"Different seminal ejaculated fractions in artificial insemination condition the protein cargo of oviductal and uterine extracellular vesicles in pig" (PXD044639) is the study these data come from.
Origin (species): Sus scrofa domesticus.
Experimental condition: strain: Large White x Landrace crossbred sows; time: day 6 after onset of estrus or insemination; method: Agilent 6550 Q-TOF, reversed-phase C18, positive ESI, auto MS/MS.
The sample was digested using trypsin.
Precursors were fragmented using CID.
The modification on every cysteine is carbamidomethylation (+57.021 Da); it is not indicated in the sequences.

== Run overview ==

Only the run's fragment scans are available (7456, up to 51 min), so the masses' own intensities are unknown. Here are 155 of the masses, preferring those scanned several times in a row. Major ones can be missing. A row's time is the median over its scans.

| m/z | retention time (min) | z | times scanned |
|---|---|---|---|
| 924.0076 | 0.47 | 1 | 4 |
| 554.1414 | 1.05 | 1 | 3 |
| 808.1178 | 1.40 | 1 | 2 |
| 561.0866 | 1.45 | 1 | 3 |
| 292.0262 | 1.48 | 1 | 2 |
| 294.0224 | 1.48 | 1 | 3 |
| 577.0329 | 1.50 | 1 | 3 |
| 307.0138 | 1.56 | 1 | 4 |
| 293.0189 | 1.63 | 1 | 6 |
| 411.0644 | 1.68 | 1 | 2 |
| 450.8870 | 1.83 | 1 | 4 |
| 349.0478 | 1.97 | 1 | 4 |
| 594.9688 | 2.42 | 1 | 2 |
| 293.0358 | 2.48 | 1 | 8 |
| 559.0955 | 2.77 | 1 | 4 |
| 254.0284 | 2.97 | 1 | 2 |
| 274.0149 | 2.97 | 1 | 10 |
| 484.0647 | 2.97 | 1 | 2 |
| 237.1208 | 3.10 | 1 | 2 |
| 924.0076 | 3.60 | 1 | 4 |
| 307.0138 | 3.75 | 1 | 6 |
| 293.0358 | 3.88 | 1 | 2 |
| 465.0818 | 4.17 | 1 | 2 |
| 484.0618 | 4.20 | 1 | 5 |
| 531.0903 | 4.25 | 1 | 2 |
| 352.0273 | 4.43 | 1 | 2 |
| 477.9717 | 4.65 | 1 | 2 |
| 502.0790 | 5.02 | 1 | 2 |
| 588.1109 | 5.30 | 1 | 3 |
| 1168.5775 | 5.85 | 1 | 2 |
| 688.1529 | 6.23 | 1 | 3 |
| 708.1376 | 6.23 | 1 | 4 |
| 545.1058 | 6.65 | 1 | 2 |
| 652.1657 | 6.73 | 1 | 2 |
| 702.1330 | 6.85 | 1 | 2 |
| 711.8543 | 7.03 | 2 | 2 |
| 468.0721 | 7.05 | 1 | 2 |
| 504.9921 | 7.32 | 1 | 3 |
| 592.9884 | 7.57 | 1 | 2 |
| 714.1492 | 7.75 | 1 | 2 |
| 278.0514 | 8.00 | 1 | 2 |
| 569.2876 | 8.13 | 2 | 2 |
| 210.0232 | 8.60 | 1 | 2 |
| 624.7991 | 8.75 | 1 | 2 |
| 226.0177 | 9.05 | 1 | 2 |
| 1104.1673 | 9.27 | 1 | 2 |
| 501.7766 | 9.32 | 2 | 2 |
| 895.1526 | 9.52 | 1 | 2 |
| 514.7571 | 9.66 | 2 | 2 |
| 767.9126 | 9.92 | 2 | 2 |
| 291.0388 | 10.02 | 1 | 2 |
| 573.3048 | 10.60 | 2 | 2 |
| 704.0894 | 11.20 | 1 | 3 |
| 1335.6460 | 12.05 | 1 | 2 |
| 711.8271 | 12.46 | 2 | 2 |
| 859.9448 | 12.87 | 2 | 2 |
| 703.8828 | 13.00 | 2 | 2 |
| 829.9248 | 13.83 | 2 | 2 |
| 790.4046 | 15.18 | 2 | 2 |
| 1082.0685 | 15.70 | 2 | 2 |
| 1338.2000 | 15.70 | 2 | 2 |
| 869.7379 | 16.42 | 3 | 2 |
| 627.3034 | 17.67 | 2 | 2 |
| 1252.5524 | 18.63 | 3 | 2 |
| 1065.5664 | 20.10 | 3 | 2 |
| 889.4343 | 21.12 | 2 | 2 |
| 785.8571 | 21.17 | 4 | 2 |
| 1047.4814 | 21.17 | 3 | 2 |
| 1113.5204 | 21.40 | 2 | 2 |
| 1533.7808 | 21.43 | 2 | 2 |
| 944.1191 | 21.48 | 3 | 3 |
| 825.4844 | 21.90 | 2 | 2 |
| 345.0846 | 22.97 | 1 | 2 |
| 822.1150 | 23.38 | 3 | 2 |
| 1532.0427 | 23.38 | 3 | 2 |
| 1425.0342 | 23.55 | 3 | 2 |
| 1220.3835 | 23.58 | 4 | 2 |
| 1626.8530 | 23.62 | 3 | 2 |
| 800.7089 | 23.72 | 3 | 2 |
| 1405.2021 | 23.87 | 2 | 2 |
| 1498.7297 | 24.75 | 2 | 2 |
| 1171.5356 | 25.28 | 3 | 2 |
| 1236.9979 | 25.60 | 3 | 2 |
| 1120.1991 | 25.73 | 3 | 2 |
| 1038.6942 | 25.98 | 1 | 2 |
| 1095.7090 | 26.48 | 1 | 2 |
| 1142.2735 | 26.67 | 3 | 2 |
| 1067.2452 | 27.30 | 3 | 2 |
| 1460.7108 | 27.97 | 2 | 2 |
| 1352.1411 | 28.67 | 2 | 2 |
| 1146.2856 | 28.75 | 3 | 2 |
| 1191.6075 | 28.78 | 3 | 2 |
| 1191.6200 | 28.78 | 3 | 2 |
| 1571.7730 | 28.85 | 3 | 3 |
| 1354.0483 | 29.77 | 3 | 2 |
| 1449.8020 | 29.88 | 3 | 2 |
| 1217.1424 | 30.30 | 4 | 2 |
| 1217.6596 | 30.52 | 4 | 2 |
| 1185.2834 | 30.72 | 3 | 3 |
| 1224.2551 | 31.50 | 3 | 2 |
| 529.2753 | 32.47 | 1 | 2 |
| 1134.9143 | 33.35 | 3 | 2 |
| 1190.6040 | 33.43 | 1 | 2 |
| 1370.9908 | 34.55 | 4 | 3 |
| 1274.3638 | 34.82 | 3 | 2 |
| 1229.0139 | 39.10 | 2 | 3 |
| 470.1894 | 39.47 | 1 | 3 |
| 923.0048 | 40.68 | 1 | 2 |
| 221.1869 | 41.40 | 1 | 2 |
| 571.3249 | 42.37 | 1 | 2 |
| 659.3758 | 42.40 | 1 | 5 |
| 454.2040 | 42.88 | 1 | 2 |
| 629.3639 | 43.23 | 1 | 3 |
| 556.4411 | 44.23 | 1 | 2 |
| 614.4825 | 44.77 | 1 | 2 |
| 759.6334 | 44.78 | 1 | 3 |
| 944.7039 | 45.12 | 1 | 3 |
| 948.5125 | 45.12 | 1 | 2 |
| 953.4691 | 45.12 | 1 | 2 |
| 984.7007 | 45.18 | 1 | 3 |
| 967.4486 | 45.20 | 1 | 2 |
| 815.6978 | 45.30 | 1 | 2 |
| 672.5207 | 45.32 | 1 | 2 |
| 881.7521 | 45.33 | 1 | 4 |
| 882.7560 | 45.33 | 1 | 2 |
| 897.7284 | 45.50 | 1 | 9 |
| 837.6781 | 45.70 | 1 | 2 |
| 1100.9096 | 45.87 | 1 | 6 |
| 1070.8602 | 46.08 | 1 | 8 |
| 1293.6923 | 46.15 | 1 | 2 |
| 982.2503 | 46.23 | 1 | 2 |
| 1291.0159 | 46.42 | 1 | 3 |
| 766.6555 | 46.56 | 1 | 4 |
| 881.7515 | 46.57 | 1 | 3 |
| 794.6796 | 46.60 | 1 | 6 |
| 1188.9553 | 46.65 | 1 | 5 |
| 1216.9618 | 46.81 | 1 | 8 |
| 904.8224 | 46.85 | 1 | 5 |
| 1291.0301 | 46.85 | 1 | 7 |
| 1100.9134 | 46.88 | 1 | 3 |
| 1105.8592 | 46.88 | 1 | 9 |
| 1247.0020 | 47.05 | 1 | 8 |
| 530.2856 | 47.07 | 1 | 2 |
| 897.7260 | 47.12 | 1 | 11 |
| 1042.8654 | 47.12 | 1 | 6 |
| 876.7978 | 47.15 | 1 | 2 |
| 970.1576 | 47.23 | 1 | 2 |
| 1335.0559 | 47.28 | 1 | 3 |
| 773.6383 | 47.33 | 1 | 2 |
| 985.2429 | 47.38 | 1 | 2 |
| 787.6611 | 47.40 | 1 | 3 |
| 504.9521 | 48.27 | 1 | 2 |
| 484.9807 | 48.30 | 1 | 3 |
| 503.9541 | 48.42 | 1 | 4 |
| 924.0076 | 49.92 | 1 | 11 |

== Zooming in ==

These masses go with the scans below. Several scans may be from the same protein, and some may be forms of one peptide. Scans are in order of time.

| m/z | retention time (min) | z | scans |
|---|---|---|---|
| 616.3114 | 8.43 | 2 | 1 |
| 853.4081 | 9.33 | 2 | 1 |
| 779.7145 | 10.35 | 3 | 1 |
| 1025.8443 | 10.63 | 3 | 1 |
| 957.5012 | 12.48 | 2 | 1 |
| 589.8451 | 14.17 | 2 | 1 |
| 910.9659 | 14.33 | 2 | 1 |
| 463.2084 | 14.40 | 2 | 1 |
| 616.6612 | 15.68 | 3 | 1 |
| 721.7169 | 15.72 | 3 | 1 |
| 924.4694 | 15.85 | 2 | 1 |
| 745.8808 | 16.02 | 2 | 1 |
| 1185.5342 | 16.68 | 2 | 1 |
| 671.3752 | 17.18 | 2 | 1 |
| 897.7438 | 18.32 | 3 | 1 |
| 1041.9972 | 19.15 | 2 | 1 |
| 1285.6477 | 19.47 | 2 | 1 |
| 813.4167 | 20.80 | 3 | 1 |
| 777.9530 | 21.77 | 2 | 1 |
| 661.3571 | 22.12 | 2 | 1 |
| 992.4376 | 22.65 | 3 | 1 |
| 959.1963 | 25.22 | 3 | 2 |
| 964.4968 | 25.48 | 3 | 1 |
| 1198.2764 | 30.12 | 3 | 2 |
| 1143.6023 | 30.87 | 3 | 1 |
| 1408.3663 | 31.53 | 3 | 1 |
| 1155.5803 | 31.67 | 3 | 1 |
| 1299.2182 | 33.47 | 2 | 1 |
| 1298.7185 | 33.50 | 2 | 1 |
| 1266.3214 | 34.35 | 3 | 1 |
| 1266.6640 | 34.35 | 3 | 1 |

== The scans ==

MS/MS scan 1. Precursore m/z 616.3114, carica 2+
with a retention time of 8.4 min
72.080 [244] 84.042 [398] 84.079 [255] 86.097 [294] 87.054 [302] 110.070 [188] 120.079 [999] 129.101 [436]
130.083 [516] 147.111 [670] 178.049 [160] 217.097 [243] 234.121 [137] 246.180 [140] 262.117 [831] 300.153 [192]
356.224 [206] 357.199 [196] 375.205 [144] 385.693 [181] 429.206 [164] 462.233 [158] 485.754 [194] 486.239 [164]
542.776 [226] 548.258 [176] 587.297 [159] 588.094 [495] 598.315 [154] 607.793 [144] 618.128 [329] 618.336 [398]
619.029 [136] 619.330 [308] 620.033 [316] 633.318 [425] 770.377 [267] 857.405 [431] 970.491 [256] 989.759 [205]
Call: FNLSHGSDQVK (prob. 99%)
Fragment assignments: y(1) = 147.111, y(2) = 246.180, y(6) = 633.318, y(7) = 770.377, y(7)++ = 385.693, y(8) = 857.405, y(8)++ = 429.206, y(9) = 970.491, y(9)++ = 485.754, y(10)++ = 542.776, b(2) = 262.117, b(3) = 375.205, b(4) = 462.233, b(5)++ = 300.153, y(1)-H2O = 129.101, b(3)-H2O = 357.199, a(2) = 234.121, prec-NH3++ = 607.793, immonium V = 72.080, immonium K-NH3 = 84.079, immonium L/I = 86.097, immonium N = 87.054, immonium H = 110.070, immonium F = 120.079

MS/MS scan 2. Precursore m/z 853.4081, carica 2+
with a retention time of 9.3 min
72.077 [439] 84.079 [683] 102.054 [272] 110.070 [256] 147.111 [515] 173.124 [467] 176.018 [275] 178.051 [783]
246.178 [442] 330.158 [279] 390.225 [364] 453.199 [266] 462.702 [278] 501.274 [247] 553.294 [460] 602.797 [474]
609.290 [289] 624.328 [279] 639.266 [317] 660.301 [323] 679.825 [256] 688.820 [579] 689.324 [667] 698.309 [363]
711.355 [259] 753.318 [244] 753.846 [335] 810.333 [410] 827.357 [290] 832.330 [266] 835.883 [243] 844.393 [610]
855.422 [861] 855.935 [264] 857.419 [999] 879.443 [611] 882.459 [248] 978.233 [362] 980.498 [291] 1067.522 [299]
Call: SLEGDHSTPASAYGSVK (prob. 99%)
Fragment assignments: y(1) = 147.111, y(2) = 246.178, y(4) = 390.225, y(5) = 553.294, y(6) = 624.328, y(7) = 711.355, y(9) = 879.443, y(10) = 980.498, y(11) = 1067.522, y(12)++ = 602.797, y(13)++ = 660.301, y(14)++ = 688.820, b(3) = 330.158, b(6) = 639.266, b(8) = 827.357, b(9)++ = 462.702, y(14)-H2O++ = 679.825, a(2) = 173.124, prec-H2O++ = 844.393, immonium V = 72.077, immonium K-NH3 = 84.079, immonium E = 102.054, immonium H = 110.070, y(14)++ M+1 = 689.324

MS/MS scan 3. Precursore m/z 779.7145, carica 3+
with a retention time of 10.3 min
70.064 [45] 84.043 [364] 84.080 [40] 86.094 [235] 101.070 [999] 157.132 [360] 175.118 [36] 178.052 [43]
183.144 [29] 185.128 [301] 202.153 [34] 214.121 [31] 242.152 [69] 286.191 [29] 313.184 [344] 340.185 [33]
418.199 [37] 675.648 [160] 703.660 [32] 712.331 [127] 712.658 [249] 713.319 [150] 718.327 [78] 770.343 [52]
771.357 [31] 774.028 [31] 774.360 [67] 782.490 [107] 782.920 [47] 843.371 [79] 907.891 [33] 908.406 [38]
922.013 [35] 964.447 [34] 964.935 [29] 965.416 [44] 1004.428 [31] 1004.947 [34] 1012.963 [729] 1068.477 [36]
Call: ALQPLEEGEDEEKVSHQAGDR (prob. 90%)
Fragment assignments: y(1) = 175.118, y(4) = 418.199, y(7) = 770.343, y(15)++ = 843.371, y(16)++ = 907.891, y(17)++ = 964.447, y(18)++ = 1012.963, y(19)+++ = 718.327, b(2) = 185.128, b(3) = 313.184, y(18)-NH3++ = 1004.428, y(19)-NH3++ = 1068.477, a(2) = 157.132, prec-NH3+++ = 774.028, internal PLE = 340.185, immonium P = 70.064, immonium E-H2O = 84.043, immonium K-NH3 = 84.080, immonium L/I = 86.094, immonium Q = 101.070, prec-NH3+++ M+1 = 774.360

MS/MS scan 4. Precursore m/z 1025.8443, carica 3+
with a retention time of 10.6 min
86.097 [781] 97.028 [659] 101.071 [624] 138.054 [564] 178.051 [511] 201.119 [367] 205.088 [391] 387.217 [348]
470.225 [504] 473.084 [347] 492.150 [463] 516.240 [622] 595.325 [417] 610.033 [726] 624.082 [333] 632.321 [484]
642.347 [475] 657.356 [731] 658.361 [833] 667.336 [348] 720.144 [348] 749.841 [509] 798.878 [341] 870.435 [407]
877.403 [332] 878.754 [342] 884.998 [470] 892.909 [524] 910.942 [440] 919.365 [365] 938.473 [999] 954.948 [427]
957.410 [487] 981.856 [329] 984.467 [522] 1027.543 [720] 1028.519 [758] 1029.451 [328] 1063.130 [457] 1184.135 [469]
Call: GVVEATQPDKQCGQAVAAAGAQPPASQGPER (prob. 60%)
Fragment assignments: y(9) = 938.473, b(14)++ = 749.841, b(17)++ = 870.435, b(7)-H2O = 667.336, immonium Q = 101.071

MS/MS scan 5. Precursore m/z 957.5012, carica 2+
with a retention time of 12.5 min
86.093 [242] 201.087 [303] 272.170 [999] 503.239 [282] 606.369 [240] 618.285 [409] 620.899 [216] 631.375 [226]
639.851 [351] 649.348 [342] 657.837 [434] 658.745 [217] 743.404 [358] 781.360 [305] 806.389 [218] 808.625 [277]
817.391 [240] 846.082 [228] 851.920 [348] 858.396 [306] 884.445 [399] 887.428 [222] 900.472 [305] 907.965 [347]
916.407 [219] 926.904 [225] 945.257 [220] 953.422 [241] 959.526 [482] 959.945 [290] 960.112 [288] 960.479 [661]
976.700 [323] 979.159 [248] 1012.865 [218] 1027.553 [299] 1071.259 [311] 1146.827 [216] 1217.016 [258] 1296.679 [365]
Call: FQAEAAPTAPQTSQTPLR (prob. 60%)
Fragment assignments: y(9) = 1027.553, y(12) = 1296.679, b(6) = 618.285, b(9) = 887.428, y(12)-H2O++ = 639.851

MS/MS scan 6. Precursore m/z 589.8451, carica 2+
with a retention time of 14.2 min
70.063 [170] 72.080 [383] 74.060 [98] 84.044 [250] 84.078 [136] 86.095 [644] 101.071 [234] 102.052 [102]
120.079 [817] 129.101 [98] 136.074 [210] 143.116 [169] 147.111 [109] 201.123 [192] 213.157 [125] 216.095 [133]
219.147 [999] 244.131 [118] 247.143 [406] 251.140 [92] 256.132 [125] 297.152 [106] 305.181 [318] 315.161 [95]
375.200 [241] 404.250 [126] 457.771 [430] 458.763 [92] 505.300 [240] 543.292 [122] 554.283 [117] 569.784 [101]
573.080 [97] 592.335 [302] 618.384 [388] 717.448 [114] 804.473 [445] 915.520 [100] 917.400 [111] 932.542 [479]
Call: FVQSVLTVSAK (prob. 99%)
Fragment assignments: y(1) = 147.111, y(3) = 305.181, y(4) = 404.250, y(5) = 505.300, y(6) = 618.384, y(7) = 717.448, y(8) = 804.473, y(9) = 932.542, b(2) = 247.143, b(3) = 375.200, y(1)-H2O = 129.101, y(2)-NH3 = 201.123, y(9)-NH3 = 915.520, y(9)-H2O++ = 457.771, b(5)-H2O = 543.292, a(2) = 219.147, internal VL = 213.157, internal QS = 216.095, immonium V = 72.080, immonium T = 74.060, immonium Q-NH3 = 84.044, immonium L/I = 86.095, immonium Q = 101.071, immonium F = 120.079

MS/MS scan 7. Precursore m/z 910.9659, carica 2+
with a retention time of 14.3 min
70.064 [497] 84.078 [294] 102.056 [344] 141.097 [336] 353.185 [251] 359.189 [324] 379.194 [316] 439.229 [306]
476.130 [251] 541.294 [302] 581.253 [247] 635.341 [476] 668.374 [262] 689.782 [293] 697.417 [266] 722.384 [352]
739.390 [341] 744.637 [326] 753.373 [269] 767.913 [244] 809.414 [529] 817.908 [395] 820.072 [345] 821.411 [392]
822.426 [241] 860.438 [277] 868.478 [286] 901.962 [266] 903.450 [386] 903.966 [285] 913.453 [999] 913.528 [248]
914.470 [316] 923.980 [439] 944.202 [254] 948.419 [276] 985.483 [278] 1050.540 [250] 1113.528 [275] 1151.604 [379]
Call: VSTGPVETLQSSPVTYR (prob. 99%)
Fragment assignments: y(3) = 439.229, y(5) = 635.341, y(6) = 722.384, y(7) = 809.414, y(9) = 1050.540, y(10) = 1151.604, y(15)++ = 817.908, b(6) = 541.294, b(8)-H2O = 753.373, prec-H2O++ = 901.962, immonium P = 70.064, immonium E = 102.056

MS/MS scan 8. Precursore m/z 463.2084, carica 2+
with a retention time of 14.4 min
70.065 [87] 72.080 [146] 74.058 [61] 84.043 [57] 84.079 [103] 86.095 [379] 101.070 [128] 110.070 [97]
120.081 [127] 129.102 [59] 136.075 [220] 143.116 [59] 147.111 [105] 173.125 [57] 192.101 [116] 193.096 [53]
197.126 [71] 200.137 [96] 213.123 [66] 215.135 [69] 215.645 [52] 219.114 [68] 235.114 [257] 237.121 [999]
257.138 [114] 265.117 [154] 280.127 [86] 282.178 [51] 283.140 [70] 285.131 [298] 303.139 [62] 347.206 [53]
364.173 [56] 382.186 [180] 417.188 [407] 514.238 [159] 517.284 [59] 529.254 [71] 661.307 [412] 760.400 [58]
Call: TYFPHFN (prob. 95%)
Fragment assignments: y(2) = 280.127, y(3) = 417.188, y(4) = 514.238, y(5) = 661.307, b(2) = 265.117, a(2) = 237.121, internal FPH = 382.186, internal FPHF = 529.254, immonium P = 70.065, immonium T = 74.058, immonium H = 110.070, immonium F = 120.081, immonium Y = 136.075

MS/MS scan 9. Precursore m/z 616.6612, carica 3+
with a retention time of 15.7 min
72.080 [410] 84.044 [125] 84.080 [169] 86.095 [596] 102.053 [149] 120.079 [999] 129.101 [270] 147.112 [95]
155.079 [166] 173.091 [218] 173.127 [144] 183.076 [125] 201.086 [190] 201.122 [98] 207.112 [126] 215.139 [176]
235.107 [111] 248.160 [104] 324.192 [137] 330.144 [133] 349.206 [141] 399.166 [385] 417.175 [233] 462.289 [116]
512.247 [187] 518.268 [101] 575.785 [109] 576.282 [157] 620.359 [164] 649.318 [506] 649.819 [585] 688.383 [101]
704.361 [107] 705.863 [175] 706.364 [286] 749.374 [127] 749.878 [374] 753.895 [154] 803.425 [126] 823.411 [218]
Call: EIVVIHQDPEALDEIK (prob. 90%)
Fragment assignments: y(1) = 147.112, y(6) = 688.383, y(12)++ = 704.361, y(13)++ = 753.895, y(14)++ = 803.425, y(1)-H2O = 129.101, b(3)-H2O = 324.192, a(1) = 102.053, a(2) = 215.139, immonium V = 72.080, immonium E-H2O = 84.044, immonium K-NH3 = 84.080, immonium L/I = 86.095

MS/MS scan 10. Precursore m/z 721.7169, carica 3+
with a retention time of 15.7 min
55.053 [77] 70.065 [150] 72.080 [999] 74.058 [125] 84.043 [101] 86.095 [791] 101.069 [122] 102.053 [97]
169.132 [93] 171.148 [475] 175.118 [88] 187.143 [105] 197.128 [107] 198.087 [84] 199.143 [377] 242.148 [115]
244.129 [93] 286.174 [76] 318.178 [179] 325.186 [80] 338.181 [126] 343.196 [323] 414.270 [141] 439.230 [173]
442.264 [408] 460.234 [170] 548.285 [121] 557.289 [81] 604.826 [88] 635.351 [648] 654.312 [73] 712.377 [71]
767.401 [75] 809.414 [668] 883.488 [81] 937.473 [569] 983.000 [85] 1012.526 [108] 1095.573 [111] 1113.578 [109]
Compared with scan 7, this peptide measures about 342.21 Da heavier. Recurring here: scan 7's y(3), y(5) and y(7). Shifted by that mass: that scan's b(6) to 883.488 (b(10) here).
Call: VVSGVSTGPVETLQSSPVTYR (prob. 99%)
Fragment assignments: y(1) = 175.118, y(2) = 338.181, y(3) = 439.230, y(5) = 635.351, y(5)++ = 318.178, y(7) = 809.414, y(8) = 937.473, y(14)++ = 767.401, y(19)++ = 983.000, b(2) = 199.143, b(3) = 286.174, b(4) = 343.196, b(5) = 442.264, b(10) = 883.488, b(11) = 1012.526, b(12) = 1113.578, y(8)-H2O++ = 460.234, b(4)-H2O = 325.186, b(12)-H2O = 1095.573, a(2) = 171.148, a(5) = 414.270, internal PV-CO = 169.132, internal PV = 197.128, internal LQ = 242.148, internal VSG = 244.129, immonium P = 70.065, immonium V = 72.080, immonium T = 74.058, immonium E-H2O = 84.043, immonium L/I = 86.095, immonium E = 102.053

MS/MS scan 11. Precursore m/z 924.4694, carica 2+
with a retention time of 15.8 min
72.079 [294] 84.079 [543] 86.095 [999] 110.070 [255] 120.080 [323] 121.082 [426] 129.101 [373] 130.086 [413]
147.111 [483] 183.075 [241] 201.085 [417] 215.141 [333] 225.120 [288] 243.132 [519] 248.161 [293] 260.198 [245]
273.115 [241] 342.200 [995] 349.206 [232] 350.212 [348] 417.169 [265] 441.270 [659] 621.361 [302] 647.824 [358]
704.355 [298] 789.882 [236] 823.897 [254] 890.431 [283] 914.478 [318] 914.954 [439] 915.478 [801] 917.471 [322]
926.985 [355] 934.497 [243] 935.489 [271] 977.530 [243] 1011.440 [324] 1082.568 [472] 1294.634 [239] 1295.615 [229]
Call: EIVVIHQDPEALDEIK (prob. 90%)
Fragment assignments: y(1) = 147.111, y(2) = 260.198, y(8) = 914.478, y(11) = 1294.634, y(11)++ = 647.824, y(12)++ = 704.355, b(2) = 243.132, b(3) = 342.200, b(4) = 441.270, b(8) = 934.497, y(1)-H2O = 129.101, y(1)-NH3 = 130.086, b(2)-H2O = 225.120, b(8)-NH3 = 917.471, a(2) = 215.141, prec-H2O++ = 915.478, internal EA-H2O = 183.075, internal EA = 201.085, immonium V = 72.079, immonium K-NH3 = 84.079, immonium L/I = 86.095, immonium H = 110.070

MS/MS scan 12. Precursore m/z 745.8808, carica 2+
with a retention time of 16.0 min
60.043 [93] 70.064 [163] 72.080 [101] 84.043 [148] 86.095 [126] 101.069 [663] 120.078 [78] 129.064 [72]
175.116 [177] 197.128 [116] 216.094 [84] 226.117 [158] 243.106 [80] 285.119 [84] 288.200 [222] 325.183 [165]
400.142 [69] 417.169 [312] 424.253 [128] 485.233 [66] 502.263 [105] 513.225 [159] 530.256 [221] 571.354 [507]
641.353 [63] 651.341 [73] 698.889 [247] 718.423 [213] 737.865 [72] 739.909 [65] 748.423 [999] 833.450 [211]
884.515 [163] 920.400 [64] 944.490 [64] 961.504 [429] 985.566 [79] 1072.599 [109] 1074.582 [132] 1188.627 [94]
Call: SSQNIQDFPSVLR (prob. 99%)
Fragment assignments: y(1) = 175.116, y(2) = 288.200, y(5) = 571.354, y(6) = 718.423, y(7) = 833.450, y(8) = 961.504, y(9) = 1074.582, y(10) = 1188.627, b(4) = 417.169, b(5) = 530.256, b(8) = 920.400, y(8)-NH3 = 944.490, b(3)-H2O = 285.119, b(4)-NH3 = 400.142, b(5)-NH3 = 513.225, a(1) = 60.043, internal SQ = 216.094, internal QN = 243.106, immonium P = 70.064, immonium V = 72.080, immonium Q-NH3 = 84.043, immonium L/I = 86.095, immonium Q = 101.069, immonium F = 120.078

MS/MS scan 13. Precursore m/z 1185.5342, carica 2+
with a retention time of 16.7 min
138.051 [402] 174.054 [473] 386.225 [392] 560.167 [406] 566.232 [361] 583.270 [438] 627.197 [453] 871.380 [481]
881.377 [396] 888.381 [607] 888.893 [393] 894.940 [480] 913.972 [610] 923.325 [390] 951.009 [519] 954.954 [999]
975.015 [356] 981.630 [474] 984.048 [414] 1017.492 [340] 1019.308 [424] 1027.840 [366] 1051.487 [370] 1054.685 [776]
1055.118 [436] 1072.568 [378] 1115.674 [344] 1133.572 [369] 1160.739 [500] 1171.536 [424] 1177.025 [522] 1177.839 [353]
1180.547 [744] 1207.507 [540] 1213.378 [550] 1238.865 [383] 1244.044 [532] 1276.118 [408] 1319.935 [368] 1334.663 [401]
Call: CCSTTQGQGPIWLSEVSCSGR (prob. 60%)
Fragment assignments: y(5) = 566.232, y(8) = 881.377, y(10) = 1180.547, b(8) = 923.325, prec-NH3++ = 1177.025

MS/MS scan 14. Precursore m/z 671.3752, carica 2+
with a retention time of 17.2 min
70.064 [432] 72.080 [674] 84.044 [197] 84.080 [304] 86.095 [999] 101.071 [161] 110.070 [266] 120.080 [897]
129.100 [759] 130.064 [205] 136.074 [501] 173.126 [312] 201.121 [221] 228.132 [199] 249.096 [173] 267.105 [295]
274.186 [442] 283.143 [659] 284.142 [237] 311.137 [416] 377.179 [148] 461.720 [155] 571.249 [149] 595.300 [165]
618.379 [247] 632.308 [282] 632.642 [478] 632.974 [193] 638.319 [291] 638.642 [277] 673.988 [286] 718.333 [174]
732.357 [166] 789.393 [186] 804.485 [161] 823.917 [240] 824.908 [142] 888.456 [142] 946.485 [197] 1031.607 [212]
Call: YFVQSVLTVSAK (prob. 35%)
Fragment assignments: y(6) = 618.379, y(8) = 804.485, y(10) = 1031.607, b(2) = 311.137, y(2)-NH3 = 201.121, a(2) = 283.143, immonium V = 72.080, immonium Q-NH3 = 84.044, immonium K-NH3 = 84.080, immonium L/I = 86.095, immonium Q = 101.071, immonium F = 120.080, immonium Y = 136.074

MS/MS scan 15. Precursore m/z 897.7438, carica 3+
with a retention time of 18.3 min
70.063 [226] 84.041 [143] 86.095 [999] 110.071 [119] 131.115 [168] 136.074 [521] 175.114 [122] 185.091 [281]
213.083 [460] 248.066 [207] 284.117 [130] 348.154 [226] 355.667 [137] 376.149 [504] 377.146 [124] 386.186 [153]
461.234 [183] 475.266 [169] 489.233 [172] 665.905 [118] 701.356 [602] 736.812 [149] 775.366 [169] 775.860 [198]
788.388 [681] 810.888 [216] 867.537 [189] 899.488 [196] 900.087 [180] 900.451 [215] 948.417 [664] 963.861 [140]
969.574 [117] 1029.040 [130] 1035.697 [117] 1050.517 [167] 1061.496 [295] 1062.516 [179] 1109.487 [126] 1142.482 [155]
Call: YFNTGQTCVAPDYILCSPETQAR (prob. 90%)
Fragment assignments: y(4) = 475.266, y(6) = 701.356, y(7) = 788.388, y(8) = 948.417, y(9) = 1061.496, y(13)++ = 775.366, y(14)++ = 810.888, b(10) = 1142.482, y(7)-NH3++ = 386.186, internal SP = 185.091, internal PDY = 376.149, internal PDYI = 489.233, immonium P = 70.063, immonium L/I = 86.095, immonium Y = 136.074

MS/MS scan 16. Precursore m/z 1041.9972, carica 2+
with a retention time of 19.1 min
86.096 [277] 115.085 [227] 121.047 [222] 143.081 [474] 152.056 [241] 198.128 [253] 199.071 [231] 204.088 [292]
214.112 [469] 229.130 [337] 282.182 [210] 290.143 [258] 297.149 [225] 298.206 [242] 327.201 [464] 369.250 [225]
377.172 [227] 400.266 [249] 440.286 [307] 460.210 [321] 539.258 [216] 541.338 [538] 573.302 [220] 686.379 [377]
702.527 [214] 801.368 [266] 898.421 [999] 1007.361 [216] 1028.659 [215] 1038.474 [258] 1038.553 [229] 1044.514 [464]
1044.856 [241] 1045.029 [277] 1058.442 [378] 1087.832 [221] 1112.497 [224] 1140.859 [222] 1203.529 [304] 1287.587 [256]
Call: AAALLTYSSFCPPDDLADR (prob. 90%)
Fragment assignments: y(2) = 290.143, y(7) = 801.368, y(8) = 898.421, y(9) = 1058.442, b(2) = 143.081, b(4) = 327.201, b(5) = 440.286, b(6) = 541.338, b(7)-H2O = 686.379, a(2) = 115.085, internal AALL = 369.250, immonium L/I = 86.096

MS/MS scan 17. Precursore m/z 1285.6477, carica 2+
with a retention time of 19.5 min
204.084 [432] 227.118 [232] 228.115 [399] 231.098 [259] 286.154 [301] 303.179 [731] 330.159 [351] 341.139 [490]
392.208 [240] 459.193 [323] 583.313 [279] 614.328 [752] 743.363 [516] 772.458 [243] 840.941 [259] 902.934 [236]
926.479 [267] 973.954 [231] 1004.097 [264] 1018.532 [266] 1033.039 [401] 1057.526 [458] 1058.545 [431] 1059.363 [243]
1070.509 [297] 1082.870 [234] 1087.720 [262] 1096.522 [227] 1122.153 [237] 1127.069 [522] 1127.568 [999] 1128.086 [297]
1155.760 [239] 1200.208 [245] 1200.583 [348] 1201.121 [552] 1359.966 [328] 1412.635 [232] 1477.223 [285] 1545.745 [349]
Call: AVFPQN[Deamidated]GLVVSSVDVQSVEPVDQR (prob. 40%); alternatively AVFPQ[Deamidated]NGLVVSSVDVQSVEPVDQR (prob. 5%)
Too few site-determining ions to place the modification firmly.
Fragment assignments for the leading candidate: y(2) = 303.179, y(5) = 614.328, y(6) = 743.363, y(9) = 1057.526, y(21)++ = 1127.069, y(22)++ = 1200.583, y(2)-NH3 = 286.154, y(21)++ M+1 = 1127.568

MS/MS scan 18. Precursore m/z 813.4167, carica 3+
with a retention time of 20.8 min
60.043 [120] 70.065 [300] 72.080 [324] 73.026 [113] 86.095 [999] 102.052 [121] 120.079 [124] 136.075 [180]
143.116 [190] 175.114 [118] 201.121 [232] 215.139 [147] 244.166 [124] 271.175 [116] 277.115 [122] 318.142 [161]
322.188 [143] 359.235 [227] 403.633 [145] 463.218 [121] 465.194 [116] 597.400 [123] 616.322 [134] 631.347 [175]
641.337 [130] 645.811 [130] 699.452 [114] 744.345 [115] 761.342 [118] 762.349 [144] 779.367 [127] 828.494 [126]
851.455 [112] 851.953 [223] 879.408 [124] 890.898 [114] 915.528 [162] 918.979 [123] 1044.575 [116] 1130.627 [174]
Call: STFESQVSEISISQSEINLALR (prob. 90%)
Fragment assignments: y(3) = 359.235, y(6) = 699.452, y(7) = 828.494, y(8) = 915.528, y(10) = 1130.627, b(4) = 465.194, b(7) = 779.367, y(2)-NH3 = 271.175, b(3)-H2O = 318.142, b(7)-H2O = 761.342, a(1) = 60.043, immonium V = 72.080, immonium L/I = 86.095, immonium F = 120.079

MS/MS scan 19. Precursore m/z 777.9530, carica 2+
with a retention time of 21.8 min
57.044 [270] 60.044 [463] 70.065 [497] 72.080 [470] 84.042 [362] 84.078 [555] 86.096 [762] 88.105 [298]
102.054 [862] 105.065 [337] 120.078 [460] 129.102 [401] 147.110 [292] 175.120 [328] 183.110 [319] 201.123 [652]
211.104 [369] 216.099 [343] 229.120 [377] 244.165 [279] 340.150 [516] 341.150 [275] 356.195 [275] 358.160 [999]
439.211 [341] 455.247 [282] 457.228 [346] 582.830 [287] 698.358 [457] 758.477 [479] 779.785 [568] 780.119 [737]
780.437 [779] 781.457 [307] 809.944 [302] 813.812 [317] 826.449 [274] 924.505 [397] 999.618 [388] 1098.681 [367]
Call: EVEVVQIIQASVIK (prob. 90%)
Fragment assignments: y(1) = 147.110, y(7) = 758.477, y(9) = 999.618, y(10) = 1098.681, b(2) = 229.120, b(3) = 358.160, b(4) = 457.228, y(1)-H2O = 129.102, b(2)-H2O = 211.104, b(3)-H2O = 340.150, b(4)-H2O = 439.211, a(1) = 102.054, a(2) = 201.123, immonium S = 60.044, immonium V = 72.080, immonium L/I = 86.096

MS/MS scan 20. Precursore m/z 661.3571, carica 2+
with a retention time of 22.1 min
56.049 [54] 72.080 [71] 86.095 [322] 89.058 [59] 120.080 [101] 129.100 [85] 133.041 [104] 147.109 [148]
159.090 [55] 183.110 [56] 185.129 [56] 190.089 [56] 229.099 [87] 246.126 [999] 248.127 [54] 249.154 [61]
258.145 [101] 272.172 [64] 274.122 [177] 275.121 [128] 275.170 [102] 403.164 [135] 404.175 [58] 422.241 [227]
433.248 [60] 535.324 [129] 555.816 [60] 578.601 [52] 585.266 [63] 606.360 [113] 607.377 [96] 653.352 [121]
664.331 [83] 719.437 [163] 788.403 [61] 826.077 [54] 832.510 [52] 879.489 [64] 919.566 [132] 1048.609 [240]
Call: CIESLIAIFQK (prob. 99%)
Fragment assignments: y(2) = 275.170, y(3) = 422.241, y(4) = 535.324, y(5) = 606.360, y(6) = 719.437, y(8) = 919.566, y(9) = 1048.609, b(2) = 274.122, b(3) = 403.164, y(2)-NH3 = 258.145, b(5)-H2O = 585.266, a(1) = 133.041, a(2) = 246.126, internal IA = 185.129, immonium L/I = 86.095, immonium F = 120.080

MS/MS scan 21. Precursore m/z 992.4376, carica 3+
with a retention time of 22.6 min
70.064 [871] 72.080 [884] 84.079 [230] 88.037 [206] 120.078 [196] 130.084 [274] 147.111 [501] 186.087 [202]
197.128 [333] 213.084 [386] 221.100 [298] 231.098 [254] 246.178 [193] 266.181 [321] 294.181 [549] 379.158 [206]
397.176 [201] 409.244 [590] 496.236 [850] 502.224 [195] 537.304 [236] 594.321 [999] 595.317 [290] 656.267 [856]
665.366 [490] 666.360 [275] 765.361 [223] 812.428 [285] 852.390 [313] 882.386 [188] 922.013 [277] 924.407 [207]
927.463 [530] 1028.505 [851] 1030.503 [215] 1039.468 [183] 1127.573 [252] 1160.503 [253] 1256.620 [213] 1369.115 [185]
Call: DSPPVCPVDASGCFTEEVTDFAGQYVK (prob. 99%)
Fragment assignments: y(1) = 147.111, y(2) = 246.178, y(3) = 409.244, y(4) = 537.304, y(5) = 594.321, y(6) = 665.366, y(7) = 812.428, y(8) = 927.463, y(9) = 1028.505, y(10) = 1127.573, y(11) = 1256.620, y(21)++ = 1160.503, b(4) = 397.176, b(5) = 496.236, b(6) = 656.267, b(8) = 852.390, b(4)-H2O = 379.158, internal GQ = 186.087, internal PV = 197.128, internal TE = 231.098, internal PPV = 294.181, immonium P = 70.064, immonium V = 72.080, immonium F = 120.078

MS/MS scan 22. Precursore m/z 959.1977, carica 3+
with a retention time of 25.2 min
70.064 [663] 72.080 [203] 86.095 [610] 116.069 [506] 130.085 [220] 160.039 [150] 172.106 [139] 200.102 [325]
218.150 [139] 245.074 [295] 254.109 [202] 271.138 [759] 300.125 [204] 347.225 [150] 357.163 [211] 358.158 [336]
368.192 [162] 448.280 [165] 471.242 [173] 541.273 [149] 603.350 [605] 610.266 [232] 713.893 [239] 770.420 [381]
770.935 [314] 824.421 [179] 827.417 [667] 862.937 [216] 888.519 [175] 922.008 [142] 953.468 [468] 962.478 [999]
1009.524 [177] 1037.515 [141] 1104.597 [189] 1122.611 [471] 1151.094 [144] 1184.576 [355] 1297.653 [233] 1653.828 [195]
Call: AAGAPITQEGLLPPPTPIPSVLQGNQIVP (prob. 60%)
Fragment assignments: y(1) = 116.069, b(3) = 200.102, b(4) = 271.138, b(5) = 368.192, b(11) = 1009.524, b(12) = 1122.611, b(12)-H2O = 1104.597, a(3) = 172.106, internal PPPTPI = 603.350, immonium P = 70.064, immonium V = 72.080, immonium L/I = 86.095

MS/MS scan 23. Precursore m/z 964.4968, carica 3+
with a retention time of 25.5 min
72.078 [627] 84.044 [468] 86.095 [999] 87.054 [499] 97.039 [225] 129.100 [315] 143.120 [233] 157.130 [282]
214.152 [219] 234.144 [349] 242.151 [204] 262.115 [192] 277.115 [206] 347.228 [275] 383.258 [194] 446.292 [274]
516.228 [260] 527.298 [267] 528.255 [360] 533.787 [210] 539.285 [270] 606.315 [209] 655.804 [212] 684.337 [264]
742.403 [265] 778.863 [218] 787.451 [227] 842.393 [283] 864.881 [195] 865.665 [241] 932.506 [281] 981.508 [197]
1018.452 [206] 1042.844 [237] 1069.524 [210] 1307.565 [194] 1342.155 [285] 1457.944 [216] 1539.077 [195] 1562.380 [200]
Call: QLVSEAIAAGIFNDLGSGSNIDLCVISK (prob. 60%)
Fragment assignments: y(2) = 234.144, y(3) = 347.228, y(4) = 446.292, b(2) = 242.151, b(5)-H2O = 539.285, a(2) = 214.152, immonium V = 72.078, immonium E-H2O = 84.044, immonium L/I = 86.095, immonium N = 87.054

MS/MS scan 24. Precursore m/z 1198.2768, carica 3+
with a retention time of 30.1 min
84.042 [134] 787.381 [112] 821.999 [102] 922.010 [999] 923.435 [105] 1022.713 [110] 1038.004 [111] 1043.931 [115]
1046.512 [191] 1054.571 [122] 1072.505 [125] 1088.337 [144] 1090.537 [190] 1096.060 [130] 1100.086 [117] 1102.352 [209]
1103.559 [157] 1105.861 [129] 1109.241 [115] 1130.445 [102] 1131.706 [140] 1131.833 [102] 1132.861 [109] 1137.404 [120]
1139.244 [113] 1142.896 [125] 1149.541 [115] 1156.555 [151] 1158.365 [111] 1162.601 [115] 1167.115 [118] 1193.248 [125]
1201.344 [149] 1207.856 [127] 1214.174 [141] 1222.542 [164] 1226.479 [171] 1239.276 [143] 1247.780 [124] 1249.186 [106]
Call: KLDLDSDGQLDFQEFLNLIGGLAIACHDSFIK (prob. 60%)
Fragment assignments: y(9) = 1090.537, b(7) = 787.381, b(18)++ = 1046.512, y(9)-H2O = 1072.505, b(18)-NH3++ = 1038.004

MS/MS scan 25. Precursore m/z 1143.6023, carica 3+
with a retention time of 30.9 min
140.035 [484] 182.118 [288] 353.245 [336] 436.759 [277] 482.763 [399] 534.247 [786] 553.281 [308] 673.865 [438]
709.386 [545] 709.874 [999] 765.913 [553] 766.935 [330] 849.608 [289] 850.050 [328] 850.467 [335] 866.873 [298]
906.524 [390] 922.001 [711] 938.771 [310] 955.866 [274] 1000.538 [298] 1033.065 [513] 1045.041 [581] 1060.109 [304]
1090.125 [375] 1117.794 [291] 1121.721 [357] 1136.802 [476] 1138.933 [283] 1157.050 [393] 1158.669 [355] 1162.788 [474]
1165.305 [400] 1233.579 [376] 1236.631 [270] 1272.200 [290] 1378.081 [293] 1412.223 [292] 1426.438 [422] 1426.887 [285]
Call: RDELLAQHAAGALALPALVATLTQVIEETEER (prob. 60%)
Fragment assignments: y(4) = 534.247, y(10) = 1233.579, b(10)++ = 553.281, b(13)++ = 673.865, b(14)++ = 709.386, b(15)++ = 765.913, b(18)++ = 906.524, b(21)-H2O++ = 1033.065, b(22)-NH3++ = 1090.125

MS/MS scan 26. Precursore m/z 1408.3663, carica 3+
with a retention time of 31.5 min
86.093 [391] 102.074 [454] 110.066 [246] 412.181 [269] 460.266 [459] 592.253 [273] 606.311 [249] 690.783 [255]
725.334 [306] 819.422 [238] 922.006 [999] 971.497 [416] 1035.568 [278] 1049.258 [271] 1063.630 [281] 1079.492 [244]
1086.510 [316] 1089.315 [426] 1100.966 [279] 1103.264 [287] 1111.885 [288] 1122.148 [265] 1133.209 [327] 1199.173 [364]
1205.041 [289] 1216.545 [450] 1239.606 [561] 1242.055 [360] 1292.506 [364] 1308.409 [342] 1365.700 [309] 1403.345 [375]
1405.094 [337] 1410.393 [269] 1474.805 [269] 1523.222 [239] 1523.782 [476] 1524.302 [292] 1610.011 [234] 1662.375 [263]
Call: YFTDLFDYLPLTALVDGQIFCLHGGLSPSIDTLDHIR (prob. 40%)
Fragment assignments: b(3) = 412.181

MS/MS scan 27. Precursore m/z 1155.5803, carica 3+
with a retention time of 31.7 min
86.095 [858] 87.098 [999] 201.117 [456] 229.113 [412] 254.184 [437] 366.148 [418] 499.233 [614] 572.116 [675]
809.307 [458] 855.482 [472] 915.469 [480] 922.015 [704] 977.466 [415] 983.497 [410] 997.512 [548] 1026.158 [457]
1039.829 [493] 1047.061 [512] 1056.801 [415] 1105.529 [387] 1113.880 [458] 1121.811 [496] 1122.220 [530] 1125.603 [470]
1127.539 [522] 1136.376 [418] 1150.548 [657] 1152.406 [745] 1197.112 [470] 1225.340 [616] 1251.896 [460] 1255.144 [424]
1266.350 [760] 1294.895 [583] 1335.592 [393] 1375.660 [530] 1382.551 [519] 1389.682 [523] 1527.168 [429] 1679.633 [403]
Call: LDLDSDGQLDFQEFLNLIGGLAIACHDSFIK (prob. 60%)
Fragment assignments: y(8) = 977.466, y(21)++ = 1197.112, immonium L/I = 86.095

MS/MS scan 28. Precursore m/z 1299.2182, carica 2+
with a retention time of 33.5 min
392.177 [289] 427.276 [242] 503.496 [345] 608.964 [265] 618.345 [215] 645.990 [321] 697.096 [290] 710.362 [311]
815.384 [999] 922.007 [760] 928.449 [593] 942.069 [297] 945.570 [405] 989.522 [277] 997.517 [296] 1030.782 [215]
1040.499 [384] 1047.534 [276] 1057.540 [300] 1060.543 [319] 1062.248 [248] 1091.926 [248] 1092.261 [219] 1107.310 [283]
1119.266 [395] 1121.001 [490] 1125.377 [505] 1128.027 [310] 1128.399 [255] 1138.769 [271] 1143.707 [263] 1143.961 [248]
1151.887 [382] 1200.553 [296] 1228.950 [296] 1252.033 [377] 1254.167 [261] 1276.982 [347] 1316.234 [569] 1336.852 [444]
Call: no reliable match

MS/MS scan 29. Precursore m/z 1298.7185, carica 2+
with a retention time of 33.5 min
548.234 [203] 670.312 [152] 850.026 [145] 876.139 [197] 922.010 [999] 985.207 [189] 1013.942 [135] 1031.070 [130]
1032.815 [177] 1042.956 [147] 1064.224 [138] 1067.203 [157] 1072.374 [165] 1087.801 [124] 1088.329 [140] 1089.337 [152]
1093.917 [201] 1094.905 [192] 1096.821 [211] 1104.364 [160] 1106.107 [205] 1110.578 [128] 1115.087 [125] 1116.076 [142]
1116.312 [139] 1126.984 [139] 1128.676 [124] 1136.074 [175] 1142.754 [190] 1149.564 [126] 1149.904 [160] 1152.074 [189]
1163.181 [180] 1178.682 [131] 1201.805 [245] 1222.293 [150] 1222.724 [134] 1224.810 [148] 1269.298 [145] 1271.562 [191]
Call: LYDIILQNLVELLQLPGLEEDR (prob. 55%)
Fragment assignments: y(4) = 548.234

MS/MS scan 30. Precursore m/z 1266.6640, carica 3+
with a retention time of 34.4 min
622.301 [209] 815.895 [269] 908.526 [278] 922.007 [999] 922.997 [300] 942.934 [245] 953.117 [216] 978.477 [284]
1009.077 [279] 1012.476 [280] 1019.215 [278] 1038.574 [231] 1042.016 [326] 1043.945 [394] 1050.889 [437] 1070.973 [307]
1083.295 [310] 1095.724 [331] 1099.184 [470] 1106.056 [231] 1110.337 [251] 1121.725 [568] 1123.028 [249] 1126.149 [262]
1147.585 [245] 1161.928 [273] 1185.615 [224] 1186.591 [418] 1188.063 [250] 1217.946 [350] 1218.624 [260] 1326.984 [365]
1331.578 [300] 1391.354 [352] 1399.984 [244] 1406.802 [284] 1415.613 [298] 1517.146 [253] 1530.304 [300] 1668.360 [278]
Call: RRPLPASLVLLRAGCLAMSTTFLQTSSSTFGGGSTR as its M+1 isotope (prob. 30%)
Fragment assignments: y(20)++ = 1012.476

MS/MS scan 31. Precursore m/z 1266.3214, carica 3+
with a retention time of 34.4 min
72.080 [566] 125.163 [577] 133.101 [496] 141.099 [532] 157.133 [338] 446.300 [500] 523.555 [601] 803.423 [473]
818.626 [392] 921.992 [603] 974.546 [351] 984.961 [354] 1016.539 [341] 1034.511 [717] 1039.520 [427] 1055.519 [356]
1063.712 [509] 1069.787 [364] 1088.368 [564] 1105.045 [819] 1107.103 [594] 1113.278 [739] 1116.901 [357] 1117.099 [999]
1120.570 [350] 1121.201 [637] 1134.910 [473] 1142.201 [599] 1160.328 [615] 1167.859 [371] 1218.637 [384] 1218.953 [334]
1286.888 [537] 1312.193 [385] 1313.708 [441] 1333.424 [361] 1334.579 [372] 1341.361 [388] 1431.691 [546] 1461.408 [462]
Call: AIKDECDADLAEALPILESALAALDTLTAQDITVVK (prob. 60%)
Fragment assignments: y(4) = 446.300, y(9) = 974.546, a(2) = 157.133, immonium V = 72.080

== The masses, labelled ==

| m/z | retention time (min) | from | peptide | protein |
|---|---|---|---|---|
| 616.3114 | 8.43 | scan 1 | FNLSHGSDQVK | HBA (or a close relative) |
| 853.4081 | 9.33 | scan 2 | SLEGDHSTPASAYGSVK | ANXA2 |
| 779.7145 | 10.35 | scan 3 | ALQPLEEGEDEEKVSHQAGDR | MVP |
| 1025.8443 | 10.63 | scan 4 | GVVEATQPDKQCGQAVAAAGAQPPASQGPER (uncertain) | BAG3, if the peptide is right |
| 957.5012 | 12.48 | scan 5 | FQAEAAPTAPQTSQTPLR (uncertain) | BAG3, if the peptide is right |
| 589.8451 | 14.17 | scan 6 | FVQSVLTVSAK | Ig mu chain C region (A0A8D0SB03) |
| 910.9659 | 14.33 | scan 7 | VSTGPVETLQSSPVTYR | Ig mu chain C region (A0A8D0SB03) |
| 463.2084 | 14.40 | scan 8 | TYFPHFN | HBA (or a close relative) |
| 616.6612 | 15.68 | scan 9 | EIVVIHQDPEALDEIK | IARS1 |
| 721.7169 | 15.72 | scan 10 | VVSGVSTGPVETLQSSPVTYR | Ig mu chain C region (A0A8D0SB03) |
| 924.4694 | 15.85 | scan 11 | EIVVIHQDPEALDEIK | IARS1 |
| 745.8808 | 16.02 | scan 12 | SSQNIQDFPSVLR | Ig mu chain C region (A0A8D0SB03) |
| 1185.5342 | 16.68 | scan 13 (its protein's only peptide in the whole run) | CCSTTQGQGPIWLSEVSCSGR (uncertain) | CD5L, if the peptide is right (rests on one peptide) |
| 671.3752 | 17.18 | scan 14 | YFVQSVLTVSAK (only a guess) | Ig mu chain C region (A0A8D0SB03), if the peptide is right |
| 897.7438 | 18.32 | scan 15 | YFNTGQTCVAPDYILCSPETQAR | Aldehyde dehydrogenase (A0A480J2W5) |
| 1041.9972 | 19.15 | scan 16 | AAALLTYSSFCPPDDLADR | ALOX15 |
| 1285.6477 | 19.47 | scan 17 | AVFPQN[Deamidated]GLVVSSVDVQSVEPVDQR (only a guess) | MVP, if the peptide is right |
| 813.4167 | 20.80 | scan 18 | STFESQVSEISISQSEINLALR | Aldehyde dehydrogenase (A0A480J2W5) |
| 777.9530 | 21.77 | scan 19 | EVEVVQIIQASVIK | MVP |
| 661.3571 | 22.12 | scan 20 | CIESLIAIFQK | S100A11 |
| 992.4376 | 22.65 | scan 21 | DSPPVCPVDASGCFTEEVTDFAGQYVK | IARS1 |
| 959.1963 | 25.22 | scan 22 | AAGAPITQEGLLPPPTPIPSVLQGNQIVP (uncertain) | MVP, if the peptide is right |
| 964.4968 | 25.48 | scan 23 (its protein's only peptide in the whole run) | QLVSEAIAAGIFNDLGSGSNIDLCVISK (uncertain) | PSMB7, if the peptide is right (rests on one peptide) |
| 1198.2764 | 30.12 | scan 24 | KLDLDSDGQLDFQEFLNLIGGLAIACHDSFIK (uncertain) | S100A11, if the peptide is right |
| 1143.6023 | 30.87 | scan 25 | RDELLAQHAAGALALPALVATLTQVIEETEER (uncertain) | Epiplakin (A0A8D0NKH7), if the peptide is right |
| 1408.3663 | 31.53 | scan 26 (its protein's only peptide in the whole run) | YFTDLFDYLPLTALVDGQIFCLHGGLSPSIDTLDHIR (only a guess) | PPP2CA (or a close relative), if the peptide is right (rests on one peptide) |
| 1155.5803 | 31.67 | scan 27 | LDLDSDGQLDFQEFLNLIGGLAIACHDSFIK (uncertain) | S100A11, if the peptide is right |
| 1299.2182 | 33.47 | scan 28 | unknown | - |
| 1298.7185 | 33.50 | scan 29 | LYDIILQNLVELLQLPGLEEDR (uncertain) | SRP68, if the peptide is right |
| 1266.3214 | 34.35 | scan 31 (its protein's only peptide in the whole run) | AIKDECDADLAEALPILESALAALDTLTAQDITVVK (uncertain) | Dynein axonemal heavy chain 7 (A0A4X1VG08), if the peptide is right (rests on one peptide) |
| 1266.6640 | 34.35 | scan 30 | RRPLPASLVLLRAGCLAMSTTFLQTSSSTFGGGSTR as its M+1 isotope (only a guess) | - |

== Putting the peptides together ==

- Scans 1 and 8: 2 peptides of Hemoglobin subunit alpha (HBA, P01965). These scans cover residues 41-56 of its 141 residues.
- Scans 3 and 19: 2 peptides of Major vault protein (MVP, A0A4X1TW99). These scans cover residues 156-169 and 336-356 of its 900 residues. Scans 17 and 22 may belong here too.
- Scans 6, 7, 10 and 12: 4 peptides of Ig mu chain C region (A0A8D0SB03). These scans cover residues 121-133, 228-248 and 466-476 of its 526 residues. Scan 14 may belong here too.
- Scans 9, 11 and 21: 2 peptides of Isoleucine--tRNA ligase, cytoplasmic (IARS1, A0A8D0NUF4). These scans cover residues 345-371 and 849-864 of its 1262 residues.
- Scans 15 and 18: 2 peptides of Aldehyde dehydrogenase (A0A480J2W5). These scans cover residues 55-76 and 237-259 of its 468 residues.